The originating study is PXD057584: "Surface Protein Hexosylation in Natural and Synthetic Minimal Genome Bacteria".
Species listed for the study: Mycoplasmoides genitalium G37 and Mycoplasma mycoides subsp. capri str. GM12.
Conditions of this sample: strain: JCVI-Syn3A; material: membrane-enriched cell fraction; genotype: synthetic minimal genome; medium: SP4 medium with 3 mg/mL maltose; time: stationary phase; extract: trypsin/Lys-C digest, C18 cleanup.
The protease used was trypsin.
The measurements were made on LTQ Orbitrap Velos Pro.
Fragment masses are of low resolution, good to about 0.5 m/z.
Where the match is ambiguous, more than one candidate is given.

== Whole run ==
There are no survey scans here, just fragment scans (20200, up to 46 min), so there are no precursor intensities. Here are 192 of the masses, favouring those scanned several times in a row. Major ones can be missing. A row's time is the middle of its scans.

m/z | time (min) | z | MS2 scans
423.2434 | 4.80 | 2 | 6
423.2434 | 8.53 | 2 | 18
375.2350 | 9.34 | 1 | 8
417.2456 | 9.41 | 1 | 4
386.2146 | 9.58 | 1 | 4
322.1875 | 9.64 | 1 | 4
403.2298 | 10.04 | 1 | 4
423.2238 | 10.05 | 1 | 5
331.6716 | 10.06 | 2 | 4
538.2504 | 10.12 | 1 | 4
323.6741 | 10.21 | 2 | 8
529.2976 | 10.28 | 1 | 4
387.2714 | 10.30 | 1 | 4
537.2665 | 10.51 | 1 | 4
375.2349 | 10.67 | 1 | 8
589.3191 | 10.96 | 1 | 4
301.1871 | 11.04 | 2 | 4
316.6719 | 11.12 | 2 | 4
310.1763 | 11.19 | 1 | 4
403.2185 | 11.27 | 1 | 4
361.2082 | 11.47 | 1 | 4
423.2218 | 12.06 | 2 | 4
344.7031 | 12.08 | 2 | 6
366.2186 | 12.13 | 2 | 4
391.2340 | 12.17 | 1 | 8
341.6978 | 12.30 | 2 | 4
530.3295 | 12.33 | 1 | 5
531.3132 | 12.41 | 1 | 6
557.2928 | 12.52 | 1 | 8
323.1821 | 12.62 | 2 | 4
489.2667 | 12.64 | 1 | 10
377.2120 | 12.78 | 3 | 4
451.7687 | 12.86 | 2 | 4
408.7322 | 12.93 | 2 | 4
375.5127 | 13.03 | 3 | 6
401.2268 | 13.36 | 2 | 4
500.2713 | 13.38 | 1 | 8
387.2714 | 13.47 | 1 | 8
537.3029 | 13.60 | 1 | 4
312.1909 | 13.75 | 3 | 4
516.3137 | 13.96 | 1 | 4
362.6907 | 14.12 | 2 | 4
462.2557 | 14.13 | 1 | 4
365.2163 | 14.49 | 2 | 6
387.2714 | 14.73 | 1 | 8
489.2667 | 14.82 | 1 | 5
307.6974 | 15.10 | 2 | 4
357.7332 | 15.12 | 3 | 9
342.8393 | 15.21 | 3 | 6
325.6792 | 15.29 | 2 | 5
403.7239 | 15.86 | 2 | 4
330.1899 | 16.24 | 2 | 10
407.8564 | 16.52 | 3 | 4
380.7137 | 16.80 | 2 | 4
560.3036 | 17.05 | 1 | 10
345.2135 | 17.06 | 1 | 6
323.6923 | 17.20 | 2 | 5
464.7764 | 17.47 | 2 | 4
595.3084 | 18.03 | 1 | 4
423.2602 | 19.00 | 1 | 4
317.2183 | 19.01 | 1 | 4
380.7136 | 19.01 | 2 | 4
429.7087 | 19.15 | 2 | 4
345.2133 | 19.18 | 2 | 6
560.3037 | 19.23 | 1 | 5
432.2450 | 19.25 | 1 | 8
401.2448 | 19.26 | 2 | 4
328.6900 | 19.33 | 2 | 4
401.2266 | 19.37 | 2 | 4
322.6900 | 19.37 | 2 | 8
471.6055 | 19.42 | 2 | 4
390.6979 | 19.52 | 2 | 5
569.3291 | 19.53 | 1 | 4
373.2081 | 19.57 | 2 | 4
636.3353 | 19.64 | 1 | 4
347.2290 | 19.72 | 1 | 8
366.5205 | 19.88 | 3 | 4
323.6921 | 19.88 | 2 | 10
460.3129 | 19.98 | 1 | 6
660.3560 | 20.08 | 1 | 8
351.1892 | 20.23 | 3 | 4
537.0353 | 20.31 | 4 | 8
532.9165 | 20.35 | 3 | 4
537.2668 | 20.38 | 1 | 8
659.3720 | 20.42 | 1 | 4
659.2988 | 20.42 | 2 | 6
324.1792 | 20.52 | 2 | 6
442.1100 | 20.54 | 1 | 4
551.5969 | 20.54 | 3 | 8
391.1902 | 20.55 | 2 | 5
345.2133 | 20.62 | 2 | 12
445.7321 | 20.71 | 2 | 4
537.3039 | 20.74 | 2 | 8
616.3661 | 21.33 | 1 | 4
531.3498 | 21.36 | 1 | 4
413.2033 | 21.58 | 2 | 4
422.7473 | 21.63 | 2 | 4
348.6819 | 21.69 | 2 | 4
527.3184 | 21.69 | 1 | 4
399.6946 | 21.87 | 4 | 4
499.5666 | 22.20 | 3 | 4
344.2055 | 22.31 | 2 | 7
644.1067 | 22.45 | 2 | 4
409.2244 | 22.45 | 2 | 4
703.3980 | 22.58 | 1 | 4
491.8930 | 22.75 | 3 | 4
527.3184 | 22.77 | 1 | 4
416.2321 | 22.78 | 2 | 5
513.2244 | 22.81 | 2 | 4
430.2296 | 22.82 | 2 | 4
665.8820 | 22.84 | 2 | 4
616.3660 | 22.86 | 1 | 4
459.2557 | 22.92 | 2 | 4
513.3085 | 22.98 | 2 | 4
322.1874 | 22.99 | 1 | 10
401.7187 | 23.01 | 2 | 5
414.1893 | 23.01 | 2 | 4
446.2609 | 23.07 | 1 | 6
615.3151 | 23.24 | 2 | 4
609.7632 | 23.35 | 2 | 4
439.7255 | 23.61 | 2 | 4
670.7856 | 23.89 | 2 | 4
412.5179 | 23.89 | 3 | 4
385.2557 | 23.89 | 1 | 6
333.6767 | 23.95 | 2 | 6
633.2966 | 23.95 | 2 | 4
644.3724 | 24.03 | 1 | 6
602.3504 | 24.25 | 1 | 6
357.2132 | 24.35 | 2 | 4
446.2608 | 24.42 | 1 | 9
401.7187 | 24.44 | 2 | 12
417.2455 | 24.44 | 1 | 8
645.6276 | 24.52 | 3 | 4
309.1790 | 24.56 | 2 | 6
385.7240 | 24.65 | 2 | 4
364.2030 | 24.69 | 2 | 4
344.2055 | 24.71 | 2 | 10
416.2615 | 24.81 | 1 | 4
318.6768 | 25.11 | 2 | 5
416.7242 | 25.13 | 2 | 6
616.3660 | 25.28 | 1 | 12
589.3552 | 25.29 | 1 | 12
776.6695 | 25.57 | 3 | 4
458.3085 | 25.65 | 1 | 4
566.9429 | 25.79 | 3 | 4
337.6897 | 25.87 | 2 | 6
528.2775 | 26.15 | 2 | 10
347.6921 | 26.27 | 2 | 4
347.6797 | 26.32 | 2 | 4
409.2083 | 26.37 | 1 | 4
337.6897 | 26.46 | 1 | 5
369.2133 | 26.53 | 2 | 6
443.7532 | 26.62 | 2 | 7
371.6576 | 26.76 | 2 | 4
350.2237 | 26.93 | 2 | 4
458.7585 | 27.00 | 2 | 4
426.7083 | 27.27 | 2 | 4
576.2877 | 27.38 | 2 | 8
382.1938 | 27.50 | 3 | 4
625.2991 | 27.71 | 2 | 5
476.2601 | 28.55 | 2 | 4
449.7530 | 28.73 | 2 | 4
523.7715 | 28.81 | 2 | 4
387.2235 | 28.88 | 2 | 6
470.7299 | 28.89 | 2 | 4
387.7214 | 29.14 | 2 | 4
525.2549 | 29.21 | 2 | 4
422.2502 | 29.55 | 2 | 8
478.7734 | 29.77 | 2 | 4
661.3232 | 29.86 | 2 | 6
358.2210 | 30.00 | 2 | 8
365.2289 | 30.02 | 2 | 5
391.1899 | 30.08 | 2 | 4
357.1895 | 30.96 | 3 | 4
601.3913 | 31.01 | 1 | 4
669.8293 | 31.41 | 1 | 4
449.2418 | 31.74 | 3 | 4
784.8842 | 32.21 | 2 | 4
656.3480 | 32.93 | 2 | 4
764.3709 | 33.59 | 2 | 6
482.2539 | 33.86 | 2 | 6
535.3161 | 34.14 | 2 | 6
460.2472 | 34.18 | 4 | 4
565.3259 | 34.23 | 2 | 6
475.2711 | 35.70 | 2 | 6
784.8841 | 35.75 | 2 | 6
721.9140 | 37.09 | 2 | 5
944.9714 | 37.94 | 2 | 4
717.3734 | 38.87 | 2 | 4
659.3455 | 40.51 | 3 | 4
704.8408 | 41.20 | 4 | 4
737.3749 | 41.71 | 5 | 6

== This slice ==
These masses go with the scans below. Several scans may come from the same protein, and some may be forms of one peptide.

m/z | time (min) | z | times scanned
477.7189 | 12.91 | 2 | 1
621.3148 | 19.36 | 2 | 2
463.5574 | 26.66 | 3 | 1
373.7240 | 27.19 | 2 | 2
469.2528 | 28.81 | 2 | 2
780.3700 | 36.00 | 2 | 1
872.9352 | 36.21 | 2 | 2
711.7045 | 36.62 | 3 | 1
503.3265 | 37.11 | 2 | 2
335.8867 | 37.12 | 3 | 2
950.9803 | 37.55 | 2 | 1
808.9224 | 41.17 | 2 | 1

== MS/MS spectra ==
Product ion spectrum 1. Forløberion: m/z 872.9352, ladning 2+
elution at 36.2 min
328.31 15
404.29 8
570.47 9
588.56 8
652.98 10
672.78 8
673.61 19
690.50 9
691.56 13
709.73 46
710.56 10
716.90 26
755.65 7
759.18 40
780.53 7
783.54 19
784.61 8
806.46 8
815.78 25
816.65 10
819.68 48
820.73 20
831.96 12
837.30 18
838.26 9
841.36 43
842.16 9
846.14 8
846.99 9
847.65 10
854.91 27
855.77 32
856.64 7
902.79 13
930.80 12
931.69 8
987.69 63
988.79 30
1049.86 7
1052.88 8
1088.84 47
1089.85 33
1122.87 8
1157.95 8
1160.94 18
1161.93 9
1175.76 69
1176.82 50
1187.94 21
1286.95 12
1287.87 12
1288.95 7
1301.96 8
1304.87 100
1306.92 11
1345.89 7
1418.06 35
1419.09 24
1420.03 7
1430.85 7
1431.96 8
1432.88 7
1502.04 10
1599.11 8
Ions assigned:
b(3)+ 328.31
y(3)+ 404.29
b(5)+ 570.47
y(10)++ 588.56
y(11)++ 652.98
y(12)++ 709.73
y(13)++ 759.18
y(6)+ 783.54
y(6)+ iso1 784.61
y(14)++ or b(8)+ 815.78
y(7)+ 930.80
y(7)+ iso1 931.69
y(8)+ 987.69
y(8)+ iso1 988.79
y(9)+ 1088.84
y(9)+ iso1 1089.85
y(10)-H2O+ 1157.95
y(10)+ 1175.76
y(10)+ iso1 1176.82
y(11)+ 1304.87
y(12)+ 1418.06
y(12)+ iso1 1419.09
b(14)+ 1599.11
Best candidate: DLVIESTGFYTDKEK
Probability: 99%

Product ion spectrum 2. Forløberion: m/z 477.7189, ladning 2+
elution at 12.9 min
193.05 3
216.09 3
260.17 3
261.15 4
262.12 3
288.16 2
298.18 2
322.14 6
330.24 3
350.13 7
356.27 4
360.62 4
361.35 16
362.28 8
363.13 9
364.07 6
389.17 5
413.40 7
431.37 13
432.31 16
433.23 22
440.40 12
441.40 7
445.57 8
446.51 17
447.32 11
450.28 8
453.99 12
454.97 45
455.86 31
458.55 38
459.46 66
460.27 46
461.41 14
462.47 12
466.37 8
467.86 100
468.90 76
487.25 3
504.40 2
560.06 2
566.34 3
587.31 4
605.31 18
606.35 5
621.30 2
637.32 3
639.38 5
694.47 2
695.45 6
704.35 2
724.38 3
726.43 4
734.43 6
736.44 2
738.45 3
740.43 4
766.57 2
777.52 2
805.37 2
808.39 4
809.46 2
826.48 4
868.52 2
Ions assigned: -
Best candidate: no peptide assigned

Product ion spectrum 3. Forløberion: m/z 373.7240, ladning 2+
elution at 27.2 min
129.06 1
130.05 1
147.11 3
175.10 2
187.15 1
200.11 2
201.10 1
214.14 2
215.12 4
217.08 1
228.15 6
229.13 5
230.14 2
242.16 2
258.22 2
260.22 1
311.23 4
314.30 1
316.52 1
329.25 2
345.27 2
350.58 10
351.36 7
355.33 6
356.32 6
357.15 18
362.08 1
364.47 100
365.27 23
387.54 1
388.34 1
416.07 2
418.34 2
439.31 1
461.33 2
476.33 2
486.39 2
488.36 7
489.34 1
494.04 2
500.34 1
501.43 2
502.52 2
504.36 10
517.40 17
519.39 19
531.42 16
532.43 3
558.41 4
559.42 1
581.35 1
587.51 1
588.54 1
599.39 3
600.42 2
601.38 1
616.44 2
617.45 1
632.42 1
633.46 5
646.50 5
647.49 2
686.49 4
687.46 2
Ions assigned:
y(1)+ 147.11
b(2)+ 228.15
y(2)-H2O+ 242.16
b(3)-H2O+ 311.23
b(3)+ 329.25
parent-H2O++ 364.47
y(4)+ 418.34
y(5)+ 519.39
y(6)+ 633.46
Best candidate: LNTSALK
Probability: 99%

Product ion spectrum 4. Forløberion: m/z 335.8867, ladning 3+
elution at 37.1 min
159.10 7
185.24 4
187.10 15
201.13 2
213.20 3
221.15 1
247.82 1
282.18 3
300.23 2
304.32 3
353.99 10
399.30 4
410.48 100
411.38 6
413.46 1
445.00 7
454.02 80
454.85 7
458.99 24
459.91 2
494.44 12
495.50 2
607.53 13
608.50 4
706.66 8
Ions assigned:
a(2)+ 159.10
b(2)+ 187.10
b(3)-H2O+ 282.18
b(3)+ 300.23
y(5)++ 304.32
y(6)++ 353.99
b(4)+ 399.30
y(7)++ 410.48
y(8)-H2O++ 445.00
y(8)++ 454.02
y(4)+ 494.44
y(4)+ iso1 495.50
y(5)+ 607.53
y(5)+ iso1 608.50
y(6)+ 706.66
Best candidate: VSLVLPHLK
Probability: 99%

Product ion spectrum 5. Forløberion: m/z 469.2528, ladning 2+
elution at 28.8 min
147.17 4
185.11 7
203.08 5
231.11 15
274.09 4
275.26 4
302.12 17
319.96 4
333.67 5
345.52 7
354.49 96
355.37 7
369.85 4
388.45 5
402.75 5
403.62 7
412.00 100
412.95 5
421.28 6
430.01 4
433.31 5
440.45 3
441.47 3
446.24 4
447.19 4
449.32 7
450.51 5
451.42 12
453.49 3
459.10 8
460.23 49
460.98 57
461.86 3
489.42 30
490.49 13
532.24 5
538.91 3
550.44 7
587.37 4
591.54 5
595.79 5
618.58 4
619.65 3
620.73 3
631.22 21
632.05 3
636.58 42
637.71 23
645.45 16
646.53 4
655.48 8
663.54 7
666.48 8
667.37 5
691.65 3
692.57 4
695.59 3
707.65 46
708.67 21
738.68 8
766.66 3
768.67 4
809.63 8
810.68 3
Ions assigned:
y(1)+ 147.17
b(2)+ 231.11
y(2)+ 275.26
b(3)+ 302.12
y(6)++ 354.49
y(3)+ 388.45
y(7)++ 412.00
b(4)+ 449.32
parent-H2O++ 460.23
y(4)+ 489.42
y(4)+ iso1 490.49
b(5)+ 550.44
y(5)-H2O+ 618.58
y(5)+ 636.58
y(5)+ iso1 637.71
b(6)-H2O+ 645.45
b(6)-H2O+ iso1 646.53
b(6)+ 663.54
y(6)+ 707.65
y(6)+ iso1 708.67
Best candidate: DDAFTIKK
Probability: 99%

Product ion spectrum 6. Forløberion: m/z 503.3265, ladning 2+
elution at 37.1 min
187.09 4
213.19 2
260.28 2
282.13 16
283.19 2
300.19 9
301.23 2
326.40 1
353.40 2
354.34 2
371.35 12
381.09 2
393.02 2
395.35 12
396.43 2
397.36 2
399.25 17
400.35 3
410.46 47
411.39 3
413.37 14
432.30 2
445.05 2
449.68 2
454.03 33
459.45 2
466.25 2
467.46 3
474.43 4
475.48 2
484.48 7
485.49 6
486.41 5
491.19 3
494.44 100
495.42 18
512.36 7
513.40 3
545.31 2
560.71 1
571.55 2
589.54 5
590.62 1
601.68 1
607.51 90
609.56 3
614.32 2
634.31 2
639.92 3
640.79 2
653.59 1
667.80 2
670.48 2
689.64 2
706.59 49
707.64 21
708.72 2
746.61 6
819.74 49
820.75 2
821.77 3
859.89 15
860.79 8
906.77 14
Same neutral mass as scan 4, at another charge and at about the same time. Shared peaks include that scan's b(2)+, b(3)+, b(4)+, y(5)+, y(6)+, y(7)++ and y(8)++.
Ions assigned:
b(2)+ 187.09
b(3)-H2O+ 282.13
b(3)+ 300.19
a(4)+ 371.35
b(4)+ 399.25
b(4)+ iso1 400.35
y(7)++ 410.46
y(8)++ 454.03
a(5)+ 484.48
b(5)+ 512.36
b(5)+ iso1 513.40
y(5)-H2O+ 589.54
y(5)-H2O+ iso1 590.62
y(5)+ 607.51
b(6)+ 609.56
y(6)+ 706.59
y(6)+ iso1 707.64
b(7)+ 746.61
y(7)+ 819.74
y(7)+ iso1 820.75
b(8)+ 859.89
b(8)+ iso1 860.79
y(8)+ 906.77
Best candidate: VSLVLPHLK
Probability: 99%

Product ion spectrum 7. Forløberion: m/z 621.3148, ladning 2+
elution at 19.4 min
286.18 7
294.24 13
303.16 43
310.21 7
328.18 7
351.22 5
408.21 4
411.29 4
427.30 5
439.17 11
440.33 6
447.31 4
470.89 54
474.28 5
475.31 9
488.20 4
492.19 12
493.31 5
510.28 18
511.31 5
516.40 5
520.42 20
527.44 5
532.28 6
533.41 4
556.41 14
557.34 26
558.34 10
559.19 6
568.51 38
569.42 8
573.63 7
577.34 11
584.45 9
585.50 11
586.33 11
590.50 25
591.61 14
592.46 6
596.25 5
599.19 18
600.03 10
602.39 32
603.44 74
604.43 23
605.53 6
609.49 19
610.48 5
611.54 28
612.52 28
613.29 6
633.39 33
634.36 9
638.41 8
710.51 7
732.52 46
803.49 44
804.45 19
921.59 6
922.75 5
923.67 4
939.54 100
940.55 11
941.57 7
Ions assigned:
y(2)-NH3+ 286.18
y(2)+ 303.16
a(4)+ 411.29
b(4)+ 439.17
y(8)++ 470.89
b(5)-H2O+ 492.19
b(5)-H2O+ iso1 493.31
b(5)+ 510.28
b(5)+ iso1 511.31
y(9)++ 520.42
y(4)+ 532.28
b(6)+ 609.49
b(6)+ iso1 610.48
parent-H2O++ 612.52
y(5)+ 633.39
y(5)+ iso1 634.36
b(7)+ 710.51
y(6)+ 732.52
y(7)+ 803.49
y(7)+ iso1 804.45
b(9)-H2O+ 921.59
b(9)+ 939.54
Best candidate: TTVHAVTNDQR
Probability: 99%

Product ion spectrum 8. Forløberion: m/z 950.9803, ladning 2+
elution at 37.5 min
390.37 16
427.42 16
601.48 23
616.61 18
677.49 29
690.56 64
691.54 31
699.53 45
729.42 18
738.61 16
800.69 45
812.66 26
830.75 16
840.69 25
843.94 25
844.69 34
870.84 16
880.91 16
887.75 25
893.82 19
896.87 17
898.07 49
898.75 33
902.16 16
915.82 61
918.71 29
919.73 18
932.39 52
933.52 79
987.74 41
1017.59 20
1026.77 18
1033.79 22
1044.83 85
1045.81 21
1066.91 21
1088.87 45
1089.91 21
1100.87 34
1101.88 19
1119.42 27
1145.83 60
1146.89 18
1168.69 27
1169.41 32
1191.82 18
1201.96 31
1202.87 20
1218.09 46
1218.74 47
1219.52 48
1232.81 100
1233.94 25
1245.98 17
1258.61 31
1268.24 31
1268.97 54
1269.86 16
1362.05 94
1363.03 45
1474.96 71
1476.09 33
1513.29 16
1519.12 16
Ions assigned:
b(4)+ 427.42
y(5)+ 677.49
b(7)-H2O+ 738.61
y(6)+ 840.69
y(7)+ 987.74
y(8)-H2O+ 1026.77
a(10)+ 1033.79
y(8)+ 1044.83
y(8)+ iso1 1045.81
y(9)+ 1145.83
y(9)+ iso1 1146.89
y(10)+ 1232.81
y(10)+ iso1 1233.94
y(12)+ 1474.96
y(12)+ iso1 1476.09
Best candidate: VDLVIESTGFYTDKE[Carbamidomethyl]K
Probability: 30%
Runners-up: VDLVIESTGFYTD[Carbamidomethyl]KEK, probability 25%; VDLVIESTGFYTDK[Carbamidomethyl]EK, probability 15%; anything else, probability 30%
Positional isomers that this scan does not fully resolve.

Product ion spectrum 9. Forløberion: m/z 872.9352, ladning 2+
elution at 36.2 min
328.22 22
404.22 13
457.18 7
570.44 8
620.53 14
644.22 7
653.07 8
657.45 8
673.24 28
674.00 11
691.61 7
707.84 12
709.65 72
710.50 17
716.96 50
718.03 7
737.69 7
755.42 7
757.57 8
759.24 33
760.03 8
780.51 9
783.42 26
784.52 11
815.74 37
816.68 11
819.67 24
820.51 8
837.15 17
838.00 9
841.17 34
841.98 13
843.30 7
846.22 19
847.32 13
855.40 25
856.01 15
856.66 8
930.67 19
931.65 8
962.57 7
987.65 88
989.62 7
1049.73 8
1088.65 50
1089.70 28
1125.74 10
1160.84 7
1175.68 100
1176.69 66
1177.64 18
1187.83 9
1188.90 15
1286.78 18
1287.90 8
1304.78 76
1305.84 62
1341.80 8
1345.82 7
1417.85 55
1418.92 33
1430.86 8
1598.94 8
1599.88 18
The same precursor as scan 1 and at about the same time. The peaks in common include scan 1's y(8)+, y(9)+, y(10)+, y(11)+, y(11)++, y(12)+, y(12)++ and y(13)++.
Ions assigned:
b(3)+ 328.22
b(5)+ 570.44
y(5)+ 620.53
y(11)++ 653.07
b(6)+ 657.45
y(12)++ 709.65
y(13)++ 759.24
y(6)+ 783.42
y(6)+ iso1 784.52
y(14)++ 815.74
y(7)+ 930.67
y(7)+ iso1 931.65
b(9)+ 962.57
y(8)+ 987.65
y(9)+ 1088.65
y(9)+ iso1 1089.70
b(10)+ 1125.74
y(10)+ 1175.68
y(10)+ iso1 1176.69
y(11)-H2O+ 1286.78
y(11)-H2O+ iso1 1287.90
y(11)+ 1304.78
y(11)+ iso1 1305.84
b(12)+ 1341.80
y(12)+ 1417.85
y(12)+ iso1 1418.92
b(14)+ 1598.94
Best candidate: DLVIESTGFYTDKEK
Probability: 99%

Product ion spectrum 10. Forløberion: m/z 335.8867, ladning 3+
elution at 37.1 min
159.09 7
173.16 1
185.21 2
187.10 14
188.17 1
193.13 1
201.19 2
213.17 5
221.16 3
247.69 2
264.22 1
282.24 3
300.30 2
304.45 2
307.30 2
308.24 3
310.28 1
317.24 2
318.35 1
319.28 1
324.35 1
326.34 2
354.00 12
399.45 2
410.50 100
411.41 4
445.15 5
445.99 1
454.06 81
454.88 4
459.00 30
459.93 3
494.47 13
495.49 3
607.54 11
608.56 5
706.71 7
The same precursor as scan 4 and at about the same time. Shared peaks include scan 4's b(3)+, b(4)+, y(4)+, y(5)+, y(6)+, y(6)++, y(7)++ and y(8)++.
Ions assigned:
b(2)+ 187.10
b(3)-H2O+ 282.24
b(3)+ 300.30
y(6)++ 354.00
b(4)+ 399.45
y(7)++ 410.50
y(8)++ 454.06
y(4)+ 494.47
y(4)+ iso1 495.49
y(5)+ 607.54
y(5)+ iso1 608.56
y(6)+ 706.71
Best candidate: VSLVLPHLK
Probability: 99%

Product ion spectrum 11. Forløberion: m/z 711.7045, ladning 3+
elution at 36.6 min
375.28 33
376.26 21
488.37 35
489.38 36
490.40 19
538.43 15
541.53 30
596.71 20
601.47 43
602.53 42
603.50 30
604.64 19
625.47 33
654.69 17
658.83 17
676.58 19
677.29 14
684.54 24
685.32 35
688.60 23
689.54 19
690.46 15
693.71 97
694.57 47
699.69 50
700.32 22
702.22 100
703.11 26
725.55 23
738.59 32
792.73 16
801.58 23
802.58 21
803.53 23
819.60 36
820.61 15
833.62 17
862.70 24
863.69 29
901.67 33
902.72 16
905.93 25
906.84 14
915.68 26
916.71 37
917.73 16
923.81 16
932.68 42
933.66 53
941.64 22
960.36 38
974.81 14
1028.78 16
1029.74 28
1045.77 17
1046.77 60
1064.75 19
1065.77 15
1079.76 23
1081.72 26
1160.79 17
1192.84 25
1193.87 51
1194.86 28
Ions assigned: -
Best candidate: unknown

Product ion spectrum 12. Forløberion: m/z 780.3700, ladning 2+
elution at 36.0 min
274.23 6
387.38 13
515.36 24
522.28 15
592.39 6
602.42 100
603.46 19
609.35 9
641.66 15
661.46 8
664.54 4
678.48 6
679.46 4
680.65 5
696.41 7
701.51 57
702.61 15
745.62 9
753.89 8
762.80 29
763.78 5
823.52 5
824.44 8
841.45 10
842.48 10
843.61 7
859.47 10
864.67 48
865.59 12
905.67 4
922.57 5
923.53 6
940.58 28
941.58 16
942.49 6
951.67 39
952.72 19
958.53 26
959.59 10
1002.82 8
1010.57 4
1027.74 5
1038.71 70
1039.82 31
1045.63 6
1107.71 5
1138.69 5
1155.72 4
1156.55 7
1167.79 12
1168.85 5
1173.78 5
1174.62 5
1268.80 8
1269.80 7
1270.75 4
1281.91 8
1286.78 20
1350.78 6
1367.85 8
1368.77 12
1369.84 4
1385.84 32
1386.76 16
Ions assigned:
y(2)+ 274.23
y(3)+ 387.38
y(4)+ 515.36
b(4)+ 522.28
b(5)-NH3+ 592.39
y(5)+ 602.42
y(5)+ iso1 603.46
b(5)+ 609.35
y(11)++ 641.66
b(6)-H2O+ 678.48
b(6)+ 696.41
y(6)+ 701.51
y(6)+ iso1 702.61
b(7)-H2O+ 841.45
b(7)+ 859.47
y(7)+ 864.67
y(7)+ iso1 865.59
b(8)-H2O+ 940.58
b(8)-H2O+ iso1 941.58
y(8)+ 951.67
y(8)+ iso1 952.72
b(8)+ 958.53
b(8)+ iso1 959.59
y(9)+ 1038.71
y(9)+ iso1 1039.82
b(9)+ 1045.63
b(10)-H2O+ 1155.72
b(10)-NH3+ 1156.55
y(10)+ 1167.79
y(10)+ iso1 1168.85
b(11)-H2O+ 1268.80
y(11)+ 1281.91
b(11)+ 1286.78
b(12)-H2O+ 1367.85
b(12)-NH3+ 1368.77
b(12)-NH3+ iso1 1369.84
b(12)+ 1385.84
b(12)+ iso1 1386.76
Best candidate: YDNESSYVSQLVR
Probability: 99%

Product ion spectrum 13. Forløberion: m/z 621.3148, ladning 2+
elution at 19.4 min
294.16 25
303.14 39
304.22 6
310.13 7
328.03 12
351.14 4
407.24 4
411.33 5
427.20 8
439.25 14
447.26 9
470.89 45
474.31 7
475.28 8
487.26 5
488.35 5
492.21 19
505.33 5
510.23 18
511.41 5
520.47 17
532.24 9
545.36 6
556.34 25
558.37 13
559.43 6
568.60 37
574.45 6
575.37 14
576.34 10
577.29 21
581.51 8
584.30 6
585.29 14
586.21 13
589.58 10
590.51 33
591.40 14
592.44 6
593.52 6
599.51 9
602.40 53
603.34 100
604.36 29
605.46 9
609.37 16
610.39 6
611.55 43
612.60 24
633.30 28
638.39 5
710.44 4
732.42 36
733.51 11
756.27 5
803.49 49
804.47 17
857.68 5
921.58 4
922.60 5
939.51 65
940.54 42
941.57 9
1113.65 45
The same precursor as scan 7 and at about the same time. Recurring here: that scan's b(9)+, y(2)+, y(4)+, y(5)+, y(6)+, y(7)+, y(8)++ and y(9)++.
Ions assigned:
y(2)+ 303.14
a(4)+ 411.33
b(4)+ 439.25
y(8)++ 470.89
b(5)-H2O+ 492.21
b(5)+ 510.23
b(5)+ iso1 511.41
y(9)++ 520.47
y(4)+ 532.24
b(6)+ 609.37
b(6)+ iso1 610.39
y(5)+ 633.30
b(7)+ 710.44
y(6)+ 732.42
y(6)+ iso1 733.51
y(7)+ 803.49
y(7)+ iso1 804.47
b(9)-H2O+ 921.58
b(9)+ 939.51
Best candidate: TTVHAVTNDQR
Probability: 99%

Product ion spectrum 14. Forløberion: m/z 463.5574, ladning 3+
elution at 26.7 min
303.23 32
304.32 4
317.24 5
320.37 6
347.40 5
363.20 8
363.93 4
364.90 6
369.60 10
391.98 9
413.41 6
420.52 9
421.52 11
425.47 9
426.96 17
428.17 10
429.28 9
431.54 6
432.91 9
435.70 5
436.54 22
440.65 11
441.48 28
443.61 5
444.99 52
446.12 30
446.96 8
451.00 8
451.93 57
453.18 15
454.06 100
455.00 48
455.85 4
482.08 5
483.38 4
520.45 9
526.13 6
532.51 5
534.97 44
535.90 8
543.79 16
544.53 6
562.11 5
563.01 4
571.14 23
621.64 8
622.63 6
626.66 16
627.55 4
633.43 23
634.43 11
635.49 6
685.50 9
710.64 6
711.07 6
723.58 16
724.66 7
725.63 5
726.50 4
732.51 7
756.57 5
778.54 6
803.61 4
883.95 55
Compared with scan 7, this peptide measures about 147.04 Da heavier. The peaks in common include that scan's y(2)+, y(5)+, y(6)+ and y(9)++.
Ions assigned:
y(2)+ 303.23
y(9)++ 520.45
b(10)-H2O++ 534.97
b(10)++ 543.79
y(10)++ 571.14
y(11)++ 621.64
y(5)+ 633.43
y(5)+ iso1 634.43
y(6)+ 732.51
Best candidate: M[Oxidation]TTVHAVTNDQR
Probability: 98%

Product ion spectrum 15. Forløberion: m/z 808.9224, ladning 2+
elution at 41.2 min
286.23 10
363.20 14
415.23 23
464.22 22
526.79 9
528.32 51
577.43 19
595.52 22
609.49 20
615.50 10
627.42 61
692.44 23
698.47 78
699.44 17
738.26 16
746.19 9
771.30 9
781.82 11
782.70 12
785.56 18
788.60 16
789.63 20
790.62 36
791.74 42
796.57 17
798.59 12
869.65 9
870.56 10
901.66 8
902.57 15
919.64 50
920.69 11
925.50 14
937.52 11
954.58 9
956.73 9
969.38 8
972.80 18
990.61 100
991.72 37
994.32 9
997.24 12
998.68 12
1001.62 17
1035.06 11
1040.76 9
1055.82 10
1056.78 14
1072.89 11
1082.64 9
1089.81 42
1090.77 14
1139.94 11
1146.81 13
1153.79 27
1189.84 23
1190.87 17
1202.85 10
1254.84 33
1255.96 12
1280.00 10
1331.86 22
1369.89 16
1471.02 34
Ions assigned:
b(2)+ 286.23
y(3)+ 363.20
b(3)+ 415.23
y(4)+ 464.22
b(4)+ 528.32
y(5)+ 577.43
b(5)-H2O+ 609.49
b(5)+ 627.42
y(6)+ 692.44
b(6)+ 698.47
b(6)+ iso1 699.44
y(8)-NH3+ 902.57
y(8)+ 919.64
y(8)+ iso1 920.69
b(8)+ 925.50
y(9)+ 990.61
y(9)+ iso1 991.72
b(9)+ 1040.76
y(10)+ 1089.81
y(10)+ iso1 1090.77
b(10)+ 1153.79
y(11)+ 1202.85
b(11)+ 1254.84
b(11)+ iso1 1255.96
y(12)+ 1331.86
b(12)+ 1369.89
b(13)+ 1471.02
Best candidate: [Carbamidomethyl]-DIEIVAINDLTDTK
Probability: 70%
Runners-up: anything else, probability 30%

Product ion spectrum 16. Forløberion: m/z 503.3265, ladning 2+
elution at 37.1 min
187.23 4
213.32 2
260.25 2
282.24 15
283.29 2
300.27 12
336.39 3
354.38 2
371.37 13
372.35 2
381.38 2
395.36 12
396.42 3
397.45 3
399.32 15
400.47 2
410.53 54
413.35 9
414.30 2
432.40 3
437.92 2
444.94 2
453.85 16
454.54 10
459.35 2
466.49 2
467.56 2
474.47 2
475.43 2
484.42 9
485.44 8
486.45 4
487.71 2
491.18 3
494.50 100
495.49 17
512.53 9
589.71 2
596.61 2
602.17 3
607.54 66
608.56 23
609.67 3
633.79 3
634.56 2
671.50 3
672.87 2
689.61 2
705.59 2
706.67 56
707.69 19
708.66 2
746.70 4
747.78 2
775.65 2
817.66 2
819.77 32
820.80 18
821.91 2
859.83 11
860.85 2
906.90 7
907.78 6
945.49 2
Same precursor as scan 6 and at about the same time. Recurring here: that scan's b(7)+, b(8)+, y(5)+, y(6)+, y(7)+, y(7)++, y(8)+ and y(8)++.
Ions assigned:
b(2)+ 187.23
b(3)-H2O+ 282.24
b(3)+ 300.27
a(4)+ 371.37
b(4)-H2O+ 381.38
y(3)+ 397.45
b(4)+ 399.32
b(4)+ iso1 400.47
y(7)++ 410.53
y(8)++ 453.85
b(5)+ 512.53
y(5)+ 607.54
y(5)+ iso1 608.56
y(6)+ 706.67
y(6)+ iso1 707.69
b(7)+ 746.70
b(7)+ iso1 747.78
y(7)+ 819.77
y(7)+ iso1 820.80
b(8)+ 859.83
b(8)+ iso1 860.85
y(8)+ 906.90
Best candidate: VSLVLPHLK
Probability: 99%

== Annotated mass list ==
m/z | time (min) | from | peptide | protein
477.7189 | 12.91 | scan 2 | unknown | -
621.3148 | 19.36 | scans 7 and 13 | TTVHAVTNDQR | gap
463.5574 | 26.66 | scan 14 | M[Oxidation]TTVHAVTNDQR | gap
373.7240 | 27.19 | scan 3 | LNTSALK | era
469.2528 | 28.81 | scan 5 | DDAFTIKK | gap
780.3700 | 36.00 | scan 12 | YDNESSYVSQLVR | gap
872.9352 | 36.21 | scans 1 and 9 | DLVIESTGFYTDKEK | gap
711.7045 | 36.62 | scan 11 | unknown | -
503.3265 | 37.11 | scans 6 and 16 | VSLVLPHLK | gap
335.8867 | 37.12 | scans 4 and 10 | VSLVLPHLK | gap
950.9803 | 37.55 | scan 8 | VDLVIESTGFYTDKE[Carbamidomethyl]K (only a guess) | gap, if the peptide is right
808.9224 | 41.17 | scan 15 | [Carbamidomethyl]-DIEIVAINDLTDTK (uncertain) | gap, if the peptide is right

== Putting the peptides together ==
- Scans 1, 4, 5, 6, 7, 9, 10, 12, 13, 14 and 16: 6 peptides of Glyceraldehyde-3-phosphate dehydrogenase (gap, A0AAE2EJ88, Mycoplasma mycoides). These scans cover residues 91-105, 164-171, 174-185, 215-223 and 318-330 of its 338 residues. Scans 8 and 15 may belong here too.